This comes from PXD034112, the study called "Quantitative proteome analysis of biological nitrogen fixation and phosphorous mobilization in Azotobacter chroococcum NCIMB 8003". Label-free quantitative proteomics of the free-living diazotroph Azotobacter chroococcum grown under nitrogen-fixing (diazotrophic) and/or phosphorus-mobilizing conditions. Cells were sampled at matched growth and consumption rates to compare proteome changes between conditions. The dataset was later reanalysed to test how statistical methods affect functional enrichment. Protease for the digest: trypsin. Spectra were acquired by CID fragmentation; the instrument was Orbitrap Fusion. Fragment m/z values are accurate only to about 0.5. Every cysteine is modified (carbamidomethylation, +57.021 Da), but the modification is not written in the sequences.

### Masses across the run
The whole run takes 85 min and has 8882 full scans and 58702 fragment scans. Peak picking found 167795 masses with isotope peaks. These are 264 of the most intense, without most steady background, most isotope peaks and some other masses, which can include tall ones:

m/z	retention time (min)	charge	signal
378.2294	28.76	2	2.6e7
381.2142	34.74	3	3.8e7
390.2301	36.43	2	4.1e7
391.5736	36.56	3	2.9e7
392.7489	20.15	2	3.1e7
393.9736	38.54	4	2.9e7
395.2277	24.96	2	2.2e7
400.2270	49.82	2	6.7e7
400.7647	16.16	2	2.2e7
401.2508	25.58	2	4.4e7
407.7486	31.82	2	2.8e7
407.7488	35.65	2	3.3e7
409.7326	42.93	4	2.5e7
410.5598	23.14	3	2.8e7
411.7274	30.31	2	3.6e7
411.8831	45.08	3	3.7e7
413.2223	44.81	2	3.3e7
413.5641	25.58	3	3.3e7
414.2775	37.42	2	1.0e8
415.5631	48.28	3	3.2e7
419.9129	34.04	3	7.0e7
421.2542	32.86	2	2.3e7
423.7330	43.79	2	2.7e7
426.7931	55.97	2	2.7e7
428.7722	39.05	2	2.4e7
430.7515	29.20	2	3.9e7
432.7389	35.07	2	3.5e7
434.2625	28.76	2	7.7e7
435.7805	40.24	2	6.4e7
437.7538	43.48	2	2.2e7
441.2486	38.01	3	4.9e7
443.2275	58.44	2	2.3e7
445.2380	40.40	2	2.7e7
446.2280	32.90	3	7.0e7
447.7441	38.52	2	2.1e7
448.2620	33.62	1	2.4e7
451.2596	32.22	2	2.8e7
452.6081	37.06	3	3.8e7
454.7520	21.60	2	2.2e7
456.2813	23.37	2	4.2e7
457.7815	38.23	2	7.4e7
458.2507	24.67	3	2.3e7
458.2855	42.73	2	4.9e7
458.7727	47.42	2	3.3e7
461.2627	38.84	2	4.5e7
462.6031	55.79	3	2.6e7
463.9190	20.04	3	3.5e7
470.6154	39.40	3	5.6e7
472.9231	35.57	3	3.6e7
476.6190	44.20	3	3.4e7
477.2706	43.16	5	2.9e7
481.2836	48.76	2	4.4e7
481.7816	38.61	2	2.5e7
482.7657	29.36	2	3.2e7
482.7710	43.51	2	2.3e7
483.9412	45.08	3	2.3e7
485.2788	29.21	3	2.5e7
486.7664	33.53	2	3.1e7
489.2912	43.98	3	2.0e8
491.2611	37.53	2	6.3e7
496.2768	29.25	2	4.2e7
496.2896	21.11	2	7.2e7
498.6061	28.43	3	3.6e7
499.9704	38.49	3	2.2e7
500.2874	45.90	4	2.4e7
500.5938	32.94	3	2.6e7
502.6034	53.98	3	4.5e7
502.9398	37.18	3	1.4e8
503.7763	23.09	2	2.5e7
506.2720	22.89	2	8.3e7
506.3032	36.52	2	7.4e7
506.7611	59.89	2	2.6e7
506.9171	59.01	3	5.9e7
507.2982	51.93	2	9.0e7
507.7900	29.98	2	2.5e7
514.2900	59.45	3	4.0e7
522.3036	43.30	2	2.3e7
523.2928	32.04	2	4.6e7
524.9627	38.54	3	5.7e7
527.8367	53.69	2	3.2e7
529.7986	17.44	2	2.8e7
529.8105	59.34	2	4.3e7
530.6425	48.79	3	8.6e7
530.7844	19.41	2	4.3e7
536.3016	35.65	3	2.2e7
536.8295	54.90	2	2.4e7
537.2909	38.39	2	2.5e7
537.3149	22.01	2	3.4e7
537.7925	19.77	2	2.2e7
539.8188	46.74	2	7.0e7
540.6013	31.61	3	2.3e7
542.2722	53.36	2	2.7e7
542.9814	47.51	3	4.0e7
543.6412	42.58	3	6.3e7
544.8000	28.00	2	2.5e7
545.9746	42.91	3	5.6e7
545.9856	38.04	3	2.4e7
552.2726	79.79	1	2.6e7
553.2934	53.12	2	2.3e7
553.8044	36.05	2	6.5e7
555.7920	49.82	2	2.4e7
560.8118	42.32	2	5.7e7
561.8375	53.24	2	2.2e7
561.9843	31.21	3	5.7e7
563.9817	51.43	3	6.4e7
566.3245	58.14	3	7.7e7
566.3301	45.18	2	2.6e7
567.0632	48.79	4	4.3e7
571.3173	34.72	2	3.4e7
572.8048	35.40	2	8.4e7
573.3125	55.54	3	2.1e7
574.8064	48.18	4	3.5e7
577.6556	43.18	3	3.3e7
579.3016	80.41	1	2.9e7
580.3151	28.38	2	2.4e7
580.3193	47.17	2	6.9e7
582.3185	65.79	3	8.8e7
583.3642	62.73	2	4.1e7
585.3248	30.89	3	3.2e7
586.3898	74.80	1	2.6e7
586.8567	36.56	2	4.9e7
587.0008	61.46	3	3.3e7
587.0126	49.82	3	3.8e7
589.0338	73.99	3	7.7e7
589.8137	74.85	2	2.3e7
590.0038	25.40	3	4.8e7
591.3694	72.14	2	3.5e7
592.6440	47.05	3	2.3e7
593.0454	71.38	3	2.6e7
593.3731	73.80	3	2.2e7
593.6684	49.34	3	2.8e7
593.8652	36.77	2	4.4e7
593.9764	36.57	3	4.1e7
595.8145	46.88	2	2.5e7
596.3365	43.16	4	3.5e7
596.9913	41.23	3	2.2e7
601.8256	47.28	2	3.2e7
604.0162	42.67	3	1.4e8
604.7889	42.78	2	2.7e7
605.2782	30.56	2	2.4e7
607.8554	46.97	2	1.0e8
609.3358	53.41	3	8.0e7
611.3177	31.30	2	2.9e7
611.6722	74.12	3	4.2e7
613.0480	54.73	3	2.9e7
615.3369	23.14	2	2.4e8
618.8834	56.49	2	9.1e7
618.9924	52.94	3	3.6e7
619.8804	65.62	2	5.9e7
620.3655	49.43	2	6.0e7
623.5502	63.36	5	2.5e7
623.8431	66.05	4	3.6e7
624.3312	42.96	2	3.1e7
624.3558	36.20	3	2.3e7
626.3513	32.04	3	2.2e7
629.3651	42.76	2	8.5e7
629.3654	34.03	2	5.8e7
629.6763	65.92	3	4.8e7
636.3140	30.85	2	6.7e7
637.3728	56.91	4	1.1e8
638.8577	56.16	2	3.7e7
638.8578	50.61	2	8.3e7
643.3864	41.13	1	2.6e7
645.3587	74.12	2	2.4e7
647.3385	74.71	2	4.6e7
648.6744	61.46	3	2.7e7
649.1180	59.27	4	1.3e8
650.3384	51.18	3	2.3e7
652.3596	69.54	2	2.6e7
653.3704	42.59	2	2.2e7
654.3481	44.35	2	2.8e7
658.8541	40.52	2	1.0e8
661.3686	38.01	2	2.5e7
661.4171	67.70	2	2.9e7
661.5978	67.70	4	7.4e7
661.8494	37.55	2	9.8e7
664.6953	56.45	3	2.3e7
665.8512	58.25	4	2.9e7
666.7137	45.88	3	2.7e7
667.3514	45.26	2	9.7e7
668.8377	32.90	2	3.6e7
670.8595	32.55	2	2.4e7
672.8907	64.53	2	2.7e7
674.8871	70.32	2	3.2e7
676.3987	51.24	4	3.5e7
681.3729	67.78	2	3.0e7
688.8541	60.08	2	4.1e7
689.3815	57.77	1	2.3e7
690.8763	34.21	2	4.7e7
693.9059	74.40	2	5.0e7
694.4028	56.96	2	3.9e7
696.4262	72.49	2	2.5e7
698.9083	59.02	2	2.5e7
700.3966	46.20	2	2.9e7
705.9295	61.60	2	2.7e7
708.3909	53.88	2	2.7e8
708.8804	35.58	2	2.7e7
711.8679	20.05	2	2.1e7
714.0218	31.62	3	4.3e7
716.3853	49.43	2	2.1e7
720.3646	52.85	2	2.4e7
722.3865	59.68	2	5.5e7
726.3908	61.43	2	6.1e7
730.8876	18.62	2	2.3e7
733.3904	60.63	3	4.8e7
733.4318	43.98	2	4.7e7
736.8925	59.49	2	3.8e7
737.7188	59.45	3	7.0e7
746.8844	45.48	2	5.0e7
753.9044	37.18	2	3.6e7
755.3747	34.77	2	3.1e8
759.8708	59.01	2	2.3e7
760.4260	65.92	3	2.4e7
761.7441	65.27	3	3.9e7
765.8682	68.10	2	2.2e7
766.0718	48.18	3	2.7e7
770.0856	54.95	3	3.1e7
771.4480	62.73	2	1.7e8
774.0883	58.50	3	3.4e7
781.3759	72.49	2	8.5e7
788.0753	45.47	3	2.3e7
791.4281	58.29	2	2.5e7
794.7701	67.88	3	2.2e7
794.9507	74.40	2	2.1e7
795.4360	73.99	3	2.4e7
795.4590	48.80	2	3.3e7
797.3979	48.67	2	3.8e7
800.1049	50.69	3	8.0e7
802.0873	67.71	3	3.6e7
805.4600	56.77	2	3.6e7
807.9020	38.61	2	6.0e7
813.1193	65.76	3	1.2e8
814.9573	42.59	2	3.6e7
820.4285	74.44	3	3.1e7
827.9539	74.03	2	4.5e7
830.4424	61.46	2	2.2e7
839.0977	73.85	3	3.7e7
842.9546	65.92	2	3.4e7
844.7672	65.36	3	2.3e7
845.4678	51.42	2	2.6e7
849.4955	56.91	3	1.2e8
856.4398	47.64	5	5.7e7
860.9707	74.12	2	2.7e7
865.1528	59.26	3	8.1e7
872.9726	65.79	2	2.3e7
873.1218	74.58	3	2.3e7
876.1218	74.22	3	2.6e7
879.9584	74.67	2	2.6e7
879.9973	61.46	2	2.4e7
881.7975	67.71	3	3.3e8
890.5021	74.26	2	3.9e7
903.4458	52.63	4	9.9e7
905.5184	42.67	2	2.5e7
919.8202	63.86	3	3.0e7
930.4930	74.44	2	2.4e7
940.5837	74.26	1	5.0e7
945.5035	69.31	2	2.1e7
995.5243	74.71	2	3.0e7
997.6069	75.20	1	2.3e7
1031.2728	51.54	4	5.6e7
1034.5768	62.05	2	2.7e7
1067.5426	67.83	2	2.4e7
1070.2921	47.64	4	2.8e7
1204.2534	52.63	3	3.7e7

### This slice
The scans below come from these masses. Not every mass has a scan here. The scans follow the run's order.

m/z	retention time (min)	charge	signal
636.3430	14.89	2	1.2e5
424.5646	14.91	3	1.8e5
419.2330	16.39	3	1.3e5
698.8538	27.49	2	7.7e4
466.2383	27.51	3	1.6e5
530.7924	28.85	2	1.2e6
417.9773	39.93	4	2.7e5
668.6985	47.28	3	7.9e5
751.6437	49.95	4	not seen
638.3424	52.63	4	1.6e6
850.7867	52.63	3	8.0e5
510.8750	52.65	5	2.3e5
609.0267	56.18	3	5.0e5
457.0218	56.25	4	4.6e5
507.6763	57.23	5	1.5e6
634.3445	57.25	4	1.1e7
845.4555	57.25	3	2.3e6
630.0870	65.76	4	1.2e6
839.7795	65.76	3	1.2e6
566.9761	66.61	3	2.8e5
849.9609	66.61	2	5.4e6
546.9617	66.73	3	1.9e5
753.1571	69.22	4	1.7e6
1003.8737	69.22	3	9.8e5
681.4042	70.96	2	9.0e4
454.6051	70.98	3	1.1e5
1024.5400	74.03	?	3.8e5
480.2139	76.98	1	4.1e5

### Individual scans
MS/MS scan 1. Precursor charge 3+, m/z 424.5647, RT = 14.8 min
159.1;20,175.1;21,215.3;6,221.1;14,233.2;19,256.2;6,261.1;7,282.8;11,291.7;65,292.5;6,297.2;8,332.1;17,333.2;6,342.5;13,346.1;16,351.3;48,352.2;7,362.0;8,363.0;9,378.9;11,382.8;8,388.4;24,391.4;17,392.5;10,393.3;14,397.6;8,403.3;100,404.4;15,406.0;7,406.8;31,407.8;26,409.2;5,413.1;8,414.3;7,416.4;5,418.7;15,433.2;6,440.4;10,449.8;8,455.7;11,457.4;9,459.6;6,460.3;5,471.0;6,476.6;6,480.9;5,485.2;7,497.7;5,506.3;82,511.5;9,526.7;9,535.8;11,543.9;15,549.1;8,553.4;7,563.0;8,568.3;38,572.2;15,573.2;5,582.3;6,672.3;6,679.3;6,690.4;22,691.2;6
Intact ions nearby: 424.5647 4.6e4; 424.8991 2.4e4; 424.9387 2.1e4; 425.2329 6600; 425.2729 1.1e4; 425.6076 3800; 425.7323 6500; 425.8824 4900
Match: M[Oxidation]LTGRDAAHKR [very high]
Peak annotations: 175.1: y1 | 233.2: a2 or y6+++ | 261.1: b2 | 291.7: y5++ | 440.4: y3 | 455.7: y8++ | 506.3: y9++ | 511.5: y4 | 563.0: y10++ | 582.3: y5 | 672.3: b6-H2O | 690.4: b6

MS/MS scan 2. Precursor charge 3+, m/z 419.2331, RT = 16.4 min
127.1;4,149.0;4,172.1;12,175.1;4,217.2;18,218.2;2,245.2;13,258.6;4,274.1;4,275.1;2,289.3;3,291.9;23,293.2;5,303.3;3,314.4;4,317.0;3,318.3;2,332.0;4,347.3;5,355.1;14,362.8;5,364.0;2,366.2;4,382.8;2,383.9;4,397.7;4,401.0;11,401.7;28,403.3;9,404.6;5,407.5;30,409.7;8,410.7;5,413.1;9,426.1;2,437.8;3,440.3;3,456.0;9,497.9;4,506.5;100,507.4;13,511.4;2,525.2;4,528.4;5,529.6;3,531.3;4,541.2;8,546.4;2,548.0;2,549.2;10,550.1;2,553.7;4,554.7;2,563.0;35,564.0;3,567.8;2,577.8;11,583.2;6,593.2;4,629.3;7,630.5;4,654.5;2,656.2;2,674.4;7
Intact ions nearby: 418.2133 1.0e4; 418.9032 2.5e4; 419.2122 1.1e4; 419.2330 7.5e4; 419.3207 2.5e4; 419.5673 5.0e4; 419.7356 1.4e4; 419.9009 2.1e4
Against scan 1, this peptide measures about 15.99 Da lighter. Shared peaks include scan 1's y1, y3, y4, y5++, y8++, y9++ and y10++. Moved by the same mass: that scan's b2 to 245.2, b6 to 674.4.
Match: MLTGRDAAHKR [very high]
Peak annotations: 175.1: y1 | 217.2: a2 | 245.2: b2 | 291.9: y5++ | 303.3: y2 | 318.3: a3 | 403.3: b4 | 440.3: y3 | 456.0: y8++ | 506.5: y9++ | 511.4: y4 | 563.0: y10++ | 674.4: b6

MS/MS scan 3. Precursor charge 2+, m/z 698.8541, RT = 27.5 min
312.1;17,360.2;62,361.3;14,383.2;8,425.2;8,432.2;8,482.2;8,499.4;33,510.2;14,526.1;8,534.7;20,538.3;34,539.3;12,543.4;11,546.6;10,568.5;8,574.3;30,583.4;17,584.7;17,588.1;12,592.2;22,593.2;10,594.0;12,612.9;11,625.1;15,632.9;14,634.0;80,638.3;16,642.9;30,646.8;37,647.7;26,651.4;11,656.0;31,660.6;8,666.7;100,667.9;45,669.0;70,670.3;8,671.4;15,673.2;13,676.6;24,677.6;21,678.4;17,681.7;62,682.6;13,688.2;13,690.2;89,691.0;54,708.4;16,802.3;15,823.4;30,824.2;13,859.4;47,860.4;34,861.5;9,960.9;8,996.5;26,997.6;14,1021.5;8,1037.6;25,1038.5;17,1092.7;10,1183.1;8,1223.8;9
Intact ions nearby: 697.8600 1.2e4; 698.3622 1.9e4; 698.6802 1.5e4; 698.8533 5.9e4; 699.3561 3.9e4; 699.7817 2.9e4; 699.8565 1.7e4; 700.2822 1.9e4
Match: LTDAHGVEVDGQR [very high]
Peak annotations: 312.1: b3-H2O | 360.2: y3 | 361.3: y3 iso1 | 383.2: b4-H2O | 538.3: b5 | 539.3: b5 iso1 | 574.3: y5 | 690.2: precursor-H2O++ | 802.3: y7 | 823.4: b8 | 824.2: b8 iso1 | 859.4: y8 | 996.5: y9 | 997.6: y9 iso1 | 1037.6: b10 | 1038.5: b10 iso1

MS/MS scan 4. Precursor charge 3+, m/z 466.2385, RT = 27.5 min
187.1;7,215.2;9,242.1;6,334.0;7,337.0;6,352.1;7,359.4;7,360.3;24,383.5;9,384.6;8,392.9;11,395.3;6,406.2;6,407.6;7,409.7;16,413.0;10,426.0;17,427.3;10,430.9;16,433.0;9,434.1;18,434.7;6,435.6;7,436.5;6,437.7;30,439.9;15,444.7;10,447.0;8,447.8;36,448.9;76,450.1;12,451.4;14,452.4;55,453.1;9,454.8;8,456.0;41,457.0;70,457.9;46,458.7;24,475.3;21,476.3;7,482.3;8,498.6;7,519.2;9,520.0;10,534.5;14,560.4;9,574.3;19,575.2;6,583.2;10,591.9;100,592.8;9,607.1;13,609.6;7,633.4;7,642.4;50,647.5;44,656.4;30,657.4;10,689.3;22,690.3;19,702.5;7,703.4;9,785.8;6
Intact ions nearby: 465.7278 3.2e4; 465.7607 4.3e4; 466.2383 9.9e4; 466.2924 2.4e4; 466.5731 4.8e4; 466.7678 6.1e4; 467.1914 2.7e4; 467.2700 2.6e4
Match: LTDAHGVEVDGQR [very high]
Peak annotations: 187.1: a2 | 215.2: b2 | 360.3: y3 | 475.3: y4 | 476.3: y4 iso1 | 519.2: b10++ | 534.5: y10++ | 574.3: y5 | 575.2: y5 iso1 | 591.9: y11++ | 642.4: y12++ | 703.4: y6

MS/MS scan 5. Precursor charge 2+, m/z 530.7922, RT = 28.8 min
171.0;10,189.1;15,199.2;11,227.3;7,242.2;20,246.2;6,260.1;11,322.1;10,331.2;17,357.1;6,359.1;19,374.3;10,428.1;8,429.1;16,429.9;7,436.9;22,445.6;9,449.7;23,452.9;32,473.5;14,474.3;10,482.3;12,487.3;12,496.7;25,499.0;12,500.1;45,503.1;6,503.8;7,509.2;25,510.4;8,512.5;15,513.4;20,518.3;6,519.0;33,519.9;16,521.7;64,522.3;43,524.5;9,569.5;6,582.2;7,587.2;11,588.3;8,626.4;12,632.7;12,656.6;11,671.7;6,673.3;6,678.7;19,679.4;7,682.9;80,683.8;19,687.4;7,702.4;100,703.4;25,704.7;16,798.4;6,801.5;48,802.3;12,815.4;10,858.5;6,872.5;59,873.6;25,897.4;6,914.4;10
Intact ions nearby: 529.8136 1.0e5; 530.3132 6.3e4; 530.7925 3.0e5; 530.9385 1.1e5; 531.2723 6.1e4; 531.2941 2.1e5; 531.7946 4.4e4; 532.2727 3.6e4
Match: TSAVDNVQVK [very high]
Peak annotations: 171.0: b2-H2O | 189.1: b2 | 242.2: b3-H2O | 246.2: y2 | 260.1: b3 | 331.2: a4 | 357.1: y3-NH3 | 359.1: b4 | 374.3: y3 | 436.9: y8++ | 473.5: y4 | 521.7: precursor-H2O++ | 587.2: y5 | 687.4: b7 | 702.4: y6 | 703.4: y6 iso1 | 798.4: b8-NH3 | 801.5: y7 | 802.3: y7 iso1 | 815.4: b8 | 872.5: y8 | 873.6: y8 iso1 | 897.4: b9-NH3 | 914.4: b9

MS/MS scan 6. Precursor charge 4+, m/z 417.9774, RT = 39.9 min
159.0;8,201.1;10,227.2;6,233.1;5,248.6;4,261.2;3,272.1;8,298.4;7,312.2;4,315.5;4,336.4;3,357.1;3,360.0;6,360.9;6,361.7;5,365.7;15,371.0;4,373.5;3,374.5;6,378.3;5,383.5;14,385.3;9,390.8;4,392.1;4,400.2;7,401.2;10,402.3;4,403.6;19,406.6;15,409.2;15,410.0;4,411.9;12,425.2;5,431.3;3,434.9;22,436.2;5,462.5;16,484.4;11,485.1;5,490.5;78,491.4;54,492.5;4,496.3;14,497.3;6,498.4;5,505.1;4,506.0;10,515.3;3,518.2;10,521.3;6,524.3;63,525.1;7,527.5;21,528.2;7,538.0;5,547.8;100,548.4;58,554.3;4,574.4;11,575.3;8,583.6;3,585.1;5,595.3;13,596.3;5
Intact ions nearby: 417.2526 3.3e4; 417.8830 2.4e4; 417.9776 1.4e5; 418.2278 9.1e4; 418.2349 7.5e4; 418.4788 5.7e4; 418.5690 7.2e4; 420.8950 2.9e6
Match: VTYHNMTGGIVALHR [moderate] or VTFHNM[Oxidation]TGGIVALHR [very low]
More than one sequence is compatible with the scan.
Peak annotations (top candidate): 201.1: b2 | 312.2: y2 | 383.5: y7++ | 411.9: y8++ | 425.2: y3 | 462.5: y9++ | 490.5: y13+++ | 496.3: y4 | 497.3: y4 iso1 | 524.3: y14+++ | 595.3: y5 | 596.3: y5 iso1

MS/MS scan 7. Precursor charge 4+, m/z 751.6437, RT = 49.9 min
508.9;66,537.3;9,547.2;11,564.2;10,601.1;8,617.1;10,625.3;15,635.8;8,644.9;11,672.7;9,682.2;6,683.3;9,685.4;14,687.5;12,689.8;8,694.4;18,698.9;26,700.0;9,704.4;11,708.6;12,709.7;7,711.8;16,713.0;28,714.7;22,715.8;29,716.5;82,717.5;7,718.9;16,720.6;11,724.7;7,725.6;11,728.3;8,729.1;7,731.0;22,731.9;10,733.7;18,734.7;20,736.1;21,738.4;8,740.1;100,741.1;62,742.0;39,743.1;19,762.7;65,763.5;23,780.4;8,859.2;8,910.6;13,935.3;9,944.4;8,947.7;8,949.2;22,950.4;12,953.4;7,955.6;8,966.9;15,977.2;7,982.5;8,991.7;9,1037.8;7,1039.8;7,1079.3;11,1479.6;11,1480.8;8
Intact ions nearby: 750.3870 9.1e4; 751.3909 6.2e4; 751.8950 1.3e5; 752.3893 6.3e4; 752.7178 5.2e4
Match: SAIEHEMHHYEDPRAASIEALKIVQK isolated at M+1 [moderate]
Peak annotations: 508.9: y14+++ | 547.2: y15+++ | 728.3: y6 | 740.1: b12++ | 762.7: y14++ | 910.6: y8-H2O or b24+++ | 935.3: b8 | 1037.8: b18++ | 1479.6: b12 | 1480.8: b12 iso1

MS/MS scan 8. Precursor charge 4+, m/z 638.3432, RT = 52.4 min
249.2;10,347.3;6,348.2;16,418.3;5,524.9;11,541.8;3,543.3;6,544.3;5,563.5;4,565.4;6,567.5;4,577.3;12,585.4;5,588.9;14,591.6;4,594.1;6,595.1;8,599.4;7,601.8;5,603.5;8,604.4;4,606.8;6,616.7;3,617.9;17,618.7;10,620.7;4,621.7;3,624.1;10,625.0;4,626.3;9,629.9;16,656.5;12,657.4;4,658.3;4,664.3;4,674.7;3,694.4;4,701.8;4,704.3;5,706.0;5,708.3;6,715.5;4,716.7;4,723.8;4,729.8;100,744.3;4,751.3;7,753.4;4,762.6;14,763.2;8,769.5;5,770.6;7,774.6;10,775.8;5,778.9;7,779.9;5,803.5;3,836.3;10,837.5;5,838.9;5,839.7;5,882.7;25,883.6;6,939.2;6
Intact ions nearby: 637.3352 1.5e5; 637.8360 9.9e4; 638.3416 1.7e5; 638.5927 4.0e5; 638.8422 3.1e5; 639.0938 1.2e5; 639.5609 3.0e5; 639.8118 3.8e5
Match: QHVPVLISEDM[Oxidation]VGHKLGEFAATR [very high]
Peak annotations: 249.2: b2-NH3 | 418.3: y4 | 543.3: b5-H2O | 588.9: y16+++ | 626.3: y17+++ | 656.5: b6-H2O | 694.4: y6 | 729.8: y20+++ | 751.3: y7 | 762.6: y21+++ | 769.5: b7-H2O | 774.6: y14++ | 838.9: y15++ | 882.7: y16++

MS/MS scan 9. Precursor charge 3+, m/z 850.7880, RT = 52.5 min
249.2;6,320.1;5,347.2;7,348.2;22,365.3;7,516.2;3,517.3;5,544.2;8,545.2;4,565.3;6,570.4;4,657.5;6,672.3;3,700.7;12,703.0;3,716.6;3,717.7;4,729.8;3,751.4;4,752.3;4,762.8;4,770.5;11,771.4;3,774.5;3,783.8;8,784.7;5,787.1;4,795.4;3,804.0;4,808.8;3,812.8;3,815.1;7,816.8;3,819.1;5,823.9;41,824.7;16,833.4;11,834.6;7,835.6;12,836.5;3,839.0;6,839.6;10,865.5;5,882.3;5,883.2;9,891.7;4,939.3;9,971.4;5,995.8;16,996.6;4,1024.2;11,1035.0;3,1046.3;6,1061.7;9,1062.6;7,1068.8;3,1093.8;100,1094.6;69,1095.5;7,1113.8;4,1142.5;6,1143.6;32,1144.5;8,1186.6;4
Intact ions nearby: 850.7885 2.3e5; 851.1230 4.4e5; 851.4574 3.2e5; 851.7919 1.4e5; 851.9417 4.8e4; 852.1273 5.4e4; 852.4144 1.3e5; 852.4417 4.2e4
The same neutral mass as scan 8, in a different charge state and at about the same time. Recurring here: scan 8's y7, y14++ and y15++.
Match: QHVPVLISEDM[Oxidation]VGHKLGEFAATR [very high]
Peak annotations: 249.2: b2-NH3 | 365.3: b3 | 751.4: y7 | 770.5: b7-NH3 | 771.4: b7-NH3 iso1 | 774.5: y14++ | 839.0: y15++ | 939.3: y17++ | 995.8: y18++ | 1093.8: y20++ | 1186.6: y11

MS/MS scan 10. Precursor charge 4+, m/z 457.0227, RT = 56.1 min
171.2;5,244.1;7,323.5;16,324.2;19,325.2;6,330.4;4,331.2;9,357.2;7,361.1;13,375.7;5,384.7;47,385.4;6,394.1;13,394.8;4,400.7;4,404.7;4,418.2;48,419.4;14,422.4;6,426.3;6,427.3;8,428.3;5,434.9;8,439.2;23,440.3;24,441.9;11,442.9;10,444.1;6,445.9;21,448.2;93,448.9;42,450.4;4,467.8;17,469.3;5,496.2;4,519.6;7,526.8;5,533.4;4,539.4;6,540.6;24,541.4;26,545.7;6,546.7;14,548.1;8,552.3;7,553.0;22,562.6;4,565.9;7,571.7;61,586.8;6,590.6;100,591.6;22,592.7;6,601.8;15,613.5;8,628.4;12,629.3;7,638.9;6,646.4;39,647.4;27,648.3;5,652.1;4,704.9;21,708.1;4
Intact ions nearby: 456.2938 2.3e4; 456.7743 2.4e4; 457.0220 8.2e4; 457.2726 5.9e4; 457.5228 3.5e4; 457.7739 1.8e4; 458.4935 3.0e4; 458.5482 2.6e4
Match: LGLKPSSLHFVPMSALK [high]
Peak annotations: 171.2: b2 | 331.2: y3 | 361.1: b10+++ | 394.1: b11+++ or b4-H2O | 418.2: y4 | 419.4: y4 iso1 | 571.7: y10++ or y16+++ | 590.6: b11++ | 628.4: y6-H2O | 638.9: b12++ | 646.4: y6 | 704.9: b13++

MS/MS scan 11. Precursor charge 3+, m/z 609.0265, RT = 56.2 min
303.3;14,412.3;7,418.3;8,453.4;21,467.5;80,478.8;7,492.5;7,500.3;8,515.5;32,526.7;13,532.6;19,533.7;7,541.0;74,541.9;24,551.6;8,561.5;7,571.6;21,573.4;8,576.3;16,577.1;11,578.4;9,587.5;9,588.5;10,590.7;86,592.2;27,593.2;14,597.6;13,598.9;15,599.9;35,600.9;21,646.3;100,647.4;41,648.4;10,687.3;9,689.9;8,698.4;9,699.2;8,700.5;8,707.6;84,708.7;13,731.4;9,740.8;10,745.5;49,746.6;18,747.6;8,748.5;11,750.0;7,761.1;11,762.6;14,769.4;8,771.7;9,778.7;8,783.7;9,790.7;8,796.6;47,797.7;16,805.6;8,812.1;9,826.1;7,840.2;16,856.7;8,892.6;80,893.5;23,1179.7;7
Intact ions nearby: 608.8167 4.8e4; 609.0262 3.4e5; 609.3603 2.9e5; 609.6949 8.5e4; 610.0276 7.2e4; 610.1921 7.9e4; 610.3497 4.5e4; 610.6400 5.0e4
Same neutral mass as scan 10, at another charge and at about the same time. Recurring here: that scan's b11++, y4 and y6.
Match: LGLKPSSLHFVPMSALK [very high]
Peak annotations: 412.3: b4 | 418.3: y4 | 467.5: b9++ | 492.5: b5-NH3 | 515.5: y9++ | 541.0: b10++ | 571.6: y16+++ or y10++ | 578.4: b6-H2O | 590.7: b11++ | 646.3: y6 | 647.4: y6 iso1 | 707.6: y13++ | 745.5: y7 | 746.6: y7 iso1 | 771.7: y14++ | 783.7: b15++ | 796.6: b8 | 797.7: b8 iso1 | 840.2: b16++ | 856.7: y16++ | 892.6: y8 | 893.5: y8 iso1 | 1179.7: b11

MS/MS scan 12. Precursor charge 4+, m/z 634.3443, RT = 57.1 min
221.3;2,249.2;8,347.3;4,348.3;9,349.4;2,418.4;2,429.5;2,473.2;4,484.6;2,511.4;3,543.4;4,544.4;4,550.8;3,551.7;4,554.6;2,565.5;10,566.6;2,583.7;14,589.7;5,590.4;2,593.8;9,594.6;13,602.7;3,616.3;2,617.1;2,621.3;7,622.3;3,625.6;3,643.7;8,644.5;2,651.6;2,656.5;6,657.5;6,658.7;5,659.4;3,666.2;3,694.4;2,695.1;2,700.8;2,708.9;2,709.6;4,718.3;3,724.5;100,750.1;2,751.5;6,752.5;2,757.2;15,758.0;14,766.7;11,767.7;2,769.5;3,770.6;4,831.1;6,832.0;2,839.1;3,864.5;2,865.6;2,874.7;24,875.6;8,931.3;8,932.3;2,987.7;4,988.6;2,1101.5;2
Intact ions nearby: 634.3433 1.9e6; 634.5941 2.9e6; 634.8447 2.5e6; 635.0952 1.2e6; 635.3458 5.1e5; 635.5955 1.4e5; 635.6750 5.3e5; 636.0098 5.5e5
Compared with scan 9, this peptide measures about 15.99 Da lighter. The peaks in common include scan 9's y7. Moved by the same mass, divided by the ion's charge: scan 9's y14++ to 766.7, y15++ to 831.1, y17++ to 931.3, y18++ to 987.7.
Match: QHVPVLISEDMVGHKLGEFAATR [very high]
Peak annotations: 249.2: b2-NH3 | 418.4: y4 | 543.4: b5-H2O | 544.4: b5-NH3 | 565.5: y5 | 566.6: y5 iso1 | 583.7: y16+++ | 593.8: y11++ | 625.6: b11++ | 643.7: y12++ | 656.5: b6-H2O | 724.5: y20+++ | 751.5: y7 | 752.5: y7 iso1 | 757.2: y21+++ | 766.7: y14++ | 831.1: y15++ | 874.7: b8 or y16++ | 931.3: y17++ | 987.7: y18++

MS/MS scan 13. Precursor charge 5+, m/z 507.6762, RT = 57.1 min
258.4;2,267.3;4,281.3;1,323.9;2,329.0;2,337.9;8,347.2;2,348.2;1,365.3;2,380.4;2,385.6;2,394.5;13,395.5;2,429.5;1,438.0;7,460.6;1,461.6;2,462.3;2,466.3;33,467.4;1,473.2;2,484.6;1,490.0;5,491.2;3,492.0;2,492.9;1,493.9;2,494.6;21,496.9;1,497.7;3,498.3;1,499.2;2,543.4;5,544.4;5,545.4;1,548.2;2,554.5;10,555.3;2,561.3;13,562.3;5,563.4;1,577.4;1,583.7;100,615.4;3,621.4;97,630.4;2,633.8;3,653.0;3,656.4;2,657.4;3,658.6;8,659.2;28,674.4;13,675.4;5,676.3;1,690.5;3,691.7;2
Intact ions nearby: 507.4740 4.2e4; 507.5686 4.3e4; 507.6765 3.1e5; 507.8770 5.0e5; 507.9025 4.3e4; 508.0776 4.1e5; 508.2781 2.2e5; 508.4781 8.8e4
Match: QHVPVLISEDMVGHKLGEFAATR [very high]
Peak annotations: 394.5: b7++ | 554.5: y15+++ | 561.3: b5 | 562.3: b5 iso1 | 583.7: y16+++ | 621.4: y17+++ | 674.4: b6 | 675.4: b6 iso1

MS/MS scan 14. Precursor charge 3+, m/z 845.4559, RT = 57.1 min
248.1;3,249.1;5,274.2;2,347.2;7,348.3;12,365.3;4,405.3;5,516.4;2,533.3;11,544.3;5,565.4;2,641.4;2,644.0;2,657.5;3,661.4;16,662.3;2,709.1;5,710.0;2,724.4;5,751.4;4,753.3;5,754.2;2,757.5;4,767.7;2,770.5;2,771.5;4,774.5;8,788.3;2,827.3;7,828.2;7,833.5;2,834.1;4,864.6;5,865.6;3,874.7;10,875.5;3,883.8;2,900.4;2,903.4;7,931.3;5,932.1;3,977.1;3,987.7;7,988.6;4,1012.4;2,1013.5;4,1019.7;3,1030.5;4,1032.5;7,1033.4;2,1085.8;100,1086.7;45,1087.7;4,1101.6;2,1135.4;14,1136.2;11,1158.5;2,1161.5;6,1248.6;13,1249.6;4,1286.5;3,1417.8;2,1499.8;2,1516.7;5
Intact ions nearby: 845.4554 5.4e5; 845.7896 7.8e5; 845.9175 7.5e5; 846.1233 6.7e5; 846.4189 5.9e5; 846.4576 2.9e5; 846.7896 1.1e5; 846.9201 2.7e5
The same neutral mass as scan 12, in a different charge state and at about the same time. The peaks in common include scan 12's y7, y17++ and y18++.
Match: QHVPVLISEDMVGHKLGEFAATR [very high]
Peak annotations: 248.1: b2-H2O | 249.1: b2-NH3 | 365.3: b3 | 533.3: a5 | 544.3: b5-NH3 | 709.1: y13++ | 751.4: y7 | 770.5: b7-NH3 | 864.6: y8 | 865.6: y8 iso1 | 874.7: y16++ or b8 | 931.3: y17++ | 987.7: y18++ | 1085.8: y20++ | 1135.4: y21++

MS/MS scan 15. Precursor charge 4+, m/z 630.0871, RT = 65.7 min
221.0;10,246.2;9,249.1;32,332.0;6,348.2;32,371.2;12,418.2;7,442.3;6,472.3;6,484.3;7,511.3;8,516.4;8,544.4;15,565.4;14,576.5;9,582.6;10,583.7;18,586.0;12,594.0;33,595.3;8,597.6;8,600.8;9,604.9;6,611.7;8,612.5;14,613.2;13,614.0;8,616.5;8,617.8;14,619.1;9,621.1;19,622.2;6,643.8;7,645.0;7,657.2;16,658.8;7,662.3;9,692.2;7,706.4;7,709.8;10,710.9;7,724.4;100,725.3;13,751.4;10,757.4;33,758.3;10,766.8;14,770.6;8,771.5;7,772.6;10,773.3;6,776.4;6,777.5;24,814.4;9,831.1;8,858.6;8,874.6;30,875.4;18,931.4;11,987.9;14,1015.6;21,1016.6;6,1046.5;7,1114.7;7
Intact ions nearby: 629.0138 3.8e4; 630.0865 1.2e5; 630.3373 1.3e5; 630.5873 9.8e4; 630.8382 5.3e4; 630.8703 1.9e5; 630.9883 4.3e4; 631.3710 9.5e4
Compared with scan 14, this peptide measures about 17.03 Da lighter. The peaks in common include scan 14's y7, y17++ and y18++. Shifted by that mass: that scan's b3 to 348.2.
Match: [Gln->pyro-Glu]-QHVPVLISEDMVGHKLGEFAATR [very high]
Peak annotations: 221.0: a2 | 249.1: b2 | 348.2: b3 | 418.2: y4 | 544.4: b5 | 565.4: y5 | 583.7: y16+++ or b16-H2O+++ | 594.0: y11++ | 621.1: y17+++ | 658.8: y18+++ | 724.4: y20+++ or b20+++ | 751.4: y7 | 757.4: y21+++ | 766.8: y14++ | 770.6: b7 | 831.1: y15++ | 874.6: y16++ | 931.4: y17++ | 987.9: y18++

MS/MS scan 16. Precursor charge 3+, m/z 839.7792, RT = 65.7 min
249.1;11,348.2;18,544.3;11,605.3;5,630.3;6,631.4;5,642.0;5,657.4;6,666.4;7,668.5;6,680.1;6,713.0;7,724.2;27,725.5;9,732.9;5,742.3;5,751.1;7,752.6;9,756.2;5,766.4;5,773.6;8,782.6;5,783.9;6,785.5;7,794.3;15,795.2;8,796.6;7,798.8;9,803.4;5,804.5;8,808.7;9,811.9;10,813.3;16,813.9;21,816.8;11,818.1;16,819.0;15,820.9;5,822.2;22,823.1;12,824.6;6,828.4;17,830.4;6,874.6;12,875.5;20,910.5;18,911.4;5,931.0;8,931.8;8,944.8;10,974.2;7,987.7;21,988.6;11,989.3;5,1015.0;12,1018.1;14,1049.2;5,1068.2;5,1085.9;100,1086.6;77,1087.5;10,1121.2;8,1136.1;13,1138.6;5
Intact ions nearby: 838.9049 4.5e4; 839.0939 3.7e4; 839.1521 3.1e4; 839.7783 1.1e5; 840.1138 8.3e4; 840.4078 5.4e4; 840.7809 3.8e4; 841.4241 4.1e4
The same neutral mass as scan 15, at another charge and at about the same time. The peaks in common include scan 15's b2, b3, b5, y14++, y16++, y17++ and y18++.
Match: [Gln->pyro-Glu]-QHVPVLISEDMVGHKLGEFAATR [high]
Peak annotations: 249.1: b2 | 348.2: b3 | 544.3: b5 | 657.4: b6 | 666.4: b12++ | 724.2: y20+++ | 752.6: b7-H2O | 766.4: y14++ | 874.6: y16++ | 931.0: y17++ | 987.7: y18++ | 1085.9: y20++

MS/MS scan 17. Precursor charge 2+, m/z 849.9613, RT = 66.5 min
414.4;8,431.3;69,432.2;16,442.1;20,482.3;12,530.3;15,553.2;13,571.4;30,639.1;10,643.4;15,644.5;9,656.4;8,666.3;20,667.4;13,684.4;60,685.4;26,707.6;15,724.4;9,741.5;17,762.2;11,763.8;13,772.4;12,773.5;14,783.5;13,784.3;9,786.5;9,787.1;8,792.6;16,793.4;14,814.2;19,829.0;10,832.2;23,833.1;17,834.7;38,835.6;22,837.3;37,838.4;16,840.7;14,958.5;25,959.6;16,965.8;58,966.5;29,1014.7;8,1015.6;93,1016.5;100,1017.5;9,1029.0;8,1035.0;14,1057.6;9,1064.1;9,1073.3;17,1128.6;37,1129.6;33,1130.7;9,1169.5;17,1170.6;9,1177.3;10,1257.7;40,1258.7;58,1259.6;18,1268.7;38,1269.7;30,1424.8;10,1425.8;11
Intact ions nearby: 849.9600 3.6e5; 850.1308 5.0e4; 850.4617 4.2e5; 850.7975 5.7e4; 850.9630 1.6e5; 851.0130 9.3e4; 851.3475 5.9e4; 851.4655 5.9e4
Match: GDLGVEIGDAELVGVQK [very high]
Peak annotations: 431.3: y4 | 432.2: y4 iso1 | 442.1: b5 | 530.3: y5 | 553.2: b6-H2O | 571.4: b6 | 643.4: y6 | 656.4: a7 | 666.3: b7-H2O | 684.4: b7 | 685.4: b7 iso1 | 707.6: y14++ | 741.5: b8 | 772.4: y7 | 958.5: y9 | 959.6: y9 iso1 | 1015.6: y10 | 1128.6: y11 | 1129.6: y11 iso1 | 1169.5: b12 | 1170.6: b12 iso1 | 1257.7: y12 | 1268.7: b13 | 1269.7: b13 iso1 | 1424.8: b15 | 1425.8: b15 iso1

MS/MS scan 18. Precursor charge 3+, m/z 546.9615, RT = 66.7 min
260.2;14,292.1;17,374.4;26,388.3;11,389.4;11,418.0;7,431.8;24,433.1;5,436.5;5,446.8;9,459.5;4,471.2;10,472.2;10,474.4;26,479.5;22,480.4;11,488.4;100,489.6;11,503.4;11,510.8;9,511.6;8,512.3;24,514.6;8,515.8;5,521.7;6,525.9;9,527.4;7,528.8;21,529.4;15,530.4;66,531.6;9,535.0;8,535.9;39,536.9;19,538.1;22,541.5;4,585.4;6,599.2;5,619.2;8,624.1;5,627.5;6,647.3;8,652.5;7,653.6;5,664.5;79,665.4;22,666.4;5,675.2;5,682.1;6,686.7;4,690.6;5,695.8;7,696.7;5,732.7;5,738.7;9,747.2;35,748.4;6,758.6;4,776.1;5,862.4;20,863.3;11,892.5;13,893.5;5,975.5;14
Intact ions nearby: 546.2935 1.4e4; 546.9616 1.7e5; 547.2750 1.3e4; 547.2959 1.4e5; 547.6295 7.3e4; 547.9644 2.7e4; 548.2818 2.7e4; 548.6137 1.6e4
Match: DRAEFQDLLYQIK [very high]
Peak annotations: 260.2: y2 | 374.4: b6++ | 388.3: y3 | 431.8: b7++ | 446.8: y7++ | 488.4: b8++ | 510.8: y8++ | 535.9: b9-H2O++ | 619.2: b5 | 664.5: y5 | 665.4: y5 iso1 | 690.6: b11++ | 747.2: b12++ | 862.4: b7 | 863.3: b7 iso1 | 892.5: y7 | 893.5: y7 iso1 | 975.5: b8

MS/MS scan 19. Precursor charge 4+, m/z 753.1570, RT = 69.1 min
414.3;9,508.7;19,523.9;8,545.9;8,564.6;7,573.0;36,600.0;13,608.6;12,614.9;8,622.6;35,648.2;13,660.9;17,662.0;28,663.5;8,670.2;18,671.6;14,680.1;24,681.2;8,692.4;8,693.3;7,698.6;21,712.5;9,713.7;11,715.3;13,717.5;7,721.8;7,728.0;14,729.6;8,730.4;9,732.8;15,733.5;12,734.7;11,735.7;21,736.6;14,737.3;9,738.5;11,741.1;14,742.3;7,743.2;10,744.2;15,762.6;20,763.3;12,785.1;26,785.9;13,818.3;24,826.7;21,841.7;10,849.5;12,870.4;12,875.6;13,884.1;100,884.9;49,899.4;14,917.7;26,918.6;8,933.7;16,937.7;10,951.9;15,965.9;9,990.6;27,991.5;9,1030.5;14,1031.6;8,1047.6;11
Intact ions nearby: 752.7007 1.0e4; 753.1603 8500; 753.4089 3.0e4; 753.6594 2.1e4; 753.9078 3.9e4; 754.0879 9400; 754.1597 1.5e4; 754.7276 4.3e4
Match: ISNLKDFVLNVDQPEVSLQHATDSALR [very high]
Peak annotations: 573.0: b10++ | 622.6: b11++ | 680.1: b12++ | 744.2: b13++ | 762.6: y14++ | 818.3: b7 | 826.7: y15++ | 870.4: y8 | 884.1: y16++ | 917.7: b8 | 918.6: b8 iso1 | 933.7: y17++ | 990.6: y18++ | 1030.5: b9 | 1031.6: b9 iso1

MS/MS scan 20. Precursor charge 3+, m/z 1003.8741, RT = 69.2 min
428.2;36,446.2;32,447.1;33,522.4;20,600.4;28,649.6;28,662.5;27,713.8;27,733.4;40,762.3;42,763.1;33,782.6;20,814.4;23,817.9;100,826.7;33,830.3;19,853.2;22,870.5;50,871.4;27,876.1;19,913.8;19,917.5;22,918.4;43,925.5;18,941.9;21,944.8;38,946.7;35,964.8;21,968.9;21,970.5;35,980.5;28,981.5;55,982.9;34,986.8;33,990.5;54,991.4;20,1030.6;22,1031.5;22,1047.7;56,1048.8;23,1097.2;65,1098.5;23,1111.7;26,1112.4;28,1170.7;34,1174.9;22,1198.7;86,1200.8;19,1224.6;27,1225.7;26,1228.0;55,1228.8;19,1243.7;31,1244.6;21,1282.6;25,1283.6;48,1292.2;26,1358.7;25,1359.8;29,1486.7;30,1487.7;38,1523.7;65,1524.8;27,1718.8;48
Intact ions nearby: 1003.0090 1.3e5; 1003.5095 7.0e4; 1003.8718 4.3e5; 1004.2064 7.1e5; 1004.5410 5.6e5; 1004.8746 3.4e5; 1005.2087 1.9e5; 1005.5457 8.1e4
The same neutral mass as scan 19, at another charge and at about the same time. The peaks in common include scan 19's b8, b9, y8, y14++, y15++ and y18++.
Match: ISNLKDFVLNVDQPEVSLQHATDSALR [very high]
Peak annotations: 428.2: b4 | 446.2: y4 | 649.6: y12++ | 662.5: y6 | 713.8: y13++ | 733.4: y7 | 762.3: y14++ | 826.7: y15++ | 870.5: y8 | 871.4: y8 iso1 | 917.5: b8 | 980.5: y9-H2O | 990.5: y18++ | 1030.6: b9 | 1111.7: y10 | 1174.9: b21++ | 1198.7: y11 | 1228.0: y22++ | 1243.7: b11 | 1244.6: b11 iso1 | 1282.6: b23++ or y23-H2O++ | 1358.7: b12 | 1486.7: b13 | 1523.7: y14 | 1524.8: y14 iso1

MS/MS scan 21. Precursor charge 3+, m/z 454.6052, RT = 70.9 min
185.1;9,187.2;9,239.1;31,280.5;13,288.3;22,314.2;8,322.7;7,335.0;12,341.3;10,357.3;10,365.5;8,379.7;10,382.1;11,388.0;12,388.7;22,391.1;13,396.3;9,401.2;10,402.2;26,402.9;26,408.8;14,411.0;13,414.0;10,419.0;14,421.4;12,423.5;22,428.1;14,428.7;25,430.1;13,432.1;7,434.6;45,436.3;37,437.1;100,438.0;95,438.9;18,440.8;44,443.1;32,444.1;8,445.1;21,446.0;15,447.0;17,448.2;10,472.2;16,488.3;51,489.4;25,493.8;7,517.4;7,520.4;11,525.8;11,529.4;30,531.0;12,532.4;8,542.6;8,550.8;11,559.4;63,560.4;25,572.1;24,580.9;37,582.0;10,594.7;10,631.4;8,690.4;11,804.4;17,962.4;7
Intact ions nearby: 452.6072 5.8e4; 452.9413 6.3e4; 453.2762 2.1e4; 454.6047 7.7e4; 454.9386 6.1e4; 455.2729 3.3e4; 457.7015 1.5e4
Match: TTVKEMLASILR [very high]
Peak annotations: 185.1: b2-H2O | 280.5: b5++ or y5++ | 288.3: y2 | 401.2: y3 | 402.2: y7++ or b7++ | 488.3: y4 | 531.0: y9++ | 559.4: y5 | 560.4: y5 iso1 | 594.7: b11++ | 690.4: b6

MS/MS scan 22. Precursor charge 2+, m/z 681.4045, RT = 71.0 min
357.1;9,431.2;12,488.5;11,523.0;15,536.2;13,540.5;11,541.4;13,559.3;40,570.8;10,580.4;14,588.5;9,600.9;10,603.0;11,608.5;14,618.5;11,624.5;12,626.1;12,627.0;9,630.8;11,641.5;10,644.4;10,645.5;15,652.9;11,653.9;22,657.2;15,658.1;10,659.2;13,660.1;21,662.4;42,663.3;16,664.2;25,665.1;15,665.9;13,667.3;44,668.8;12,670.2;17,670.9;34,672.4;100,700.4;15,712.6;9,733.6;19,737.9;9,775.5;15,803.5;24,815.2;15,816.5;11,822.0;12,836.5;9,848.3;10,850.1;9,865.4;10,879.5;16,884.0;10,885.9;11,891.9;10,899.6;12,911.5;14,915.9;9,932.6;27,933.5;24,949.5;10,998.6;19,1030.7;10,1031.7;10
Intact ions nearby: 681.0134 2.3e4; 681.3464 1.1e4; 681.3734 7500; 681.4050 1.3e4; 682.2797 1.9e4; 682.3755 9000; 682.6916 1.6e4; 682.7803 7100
Match: TTVKEMLASILR [very high]
Peak annotations: 488.5: y4 | 541.4: y5-H2O or b5-H2O | 559.3: b5 or y5 | 580.4: y10++ | 803.5: y7 or b7 | 932.6: y8

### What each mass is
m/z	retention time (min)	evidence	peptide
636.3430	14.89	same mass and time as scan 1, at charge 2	M[Oxidation]LTGRDAAHKR
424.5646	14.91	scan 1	M[Oxidation]LTGRDAAHKR
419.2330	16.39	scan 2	MLTGRDAAHKR
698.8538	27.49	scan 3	LTDAHGVEVDGQR
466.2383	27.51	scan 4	LTDAHGVEVDGQR
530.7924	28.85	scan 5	TSAVDNVQVK
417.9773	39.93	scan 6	VTYHNMTGGIVALHR (uncertain)
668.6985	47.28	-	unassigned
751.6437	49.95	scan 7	SAIEHEMHHYEDPRAASIEALKIVQK isolated at M+1 (uncertain)
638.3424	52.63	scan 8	QHVPVLISEDM[Oxidation]VGHKLGEFAATR
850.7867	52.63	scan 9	QHVPVLISEDM[Oxidation]VGHKLGEFAATR
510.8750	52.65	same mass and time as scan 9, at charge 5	QHVPVLISEDM[Oxidation]VGHKLGEFAATR
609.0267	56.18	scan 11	LGLKPSSLHFVPMSALK
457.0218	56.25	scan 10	LGLKPSSLHFVPMSALK
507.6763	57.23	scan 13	QHVPVLISEDMVGHKLGEFAATR
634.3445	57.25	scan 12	QHVPVLISEDMVGHKLGEFAATR
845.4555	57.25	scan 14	QHVPVLISEDMVGHKLGEFAATR
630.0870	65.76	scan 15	[Gln->pyro-Glu]-QHVPVLISEDMVGHKLGEFAATR
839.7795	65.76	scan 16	[Gln->pyro-Glu]-QHVPVLISEDMVGHKLGEFAATR
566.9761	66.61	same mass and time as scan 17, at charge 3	GDLGVEIGDAELVGVQK
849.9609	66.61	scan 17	GDLGVEIGDAELVGVQK
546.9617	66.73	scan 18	DRAEFQDLLYQIK
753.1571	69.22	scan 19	ISNLKDFVLNVDQPEVSLQHATDSALR
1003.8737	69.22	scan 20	ISNLKDFVLNVDQPEVSLQHATDSALR
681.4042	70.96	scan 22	TTVKEMLASILR
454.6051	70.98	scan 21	TTVKEMLASILR
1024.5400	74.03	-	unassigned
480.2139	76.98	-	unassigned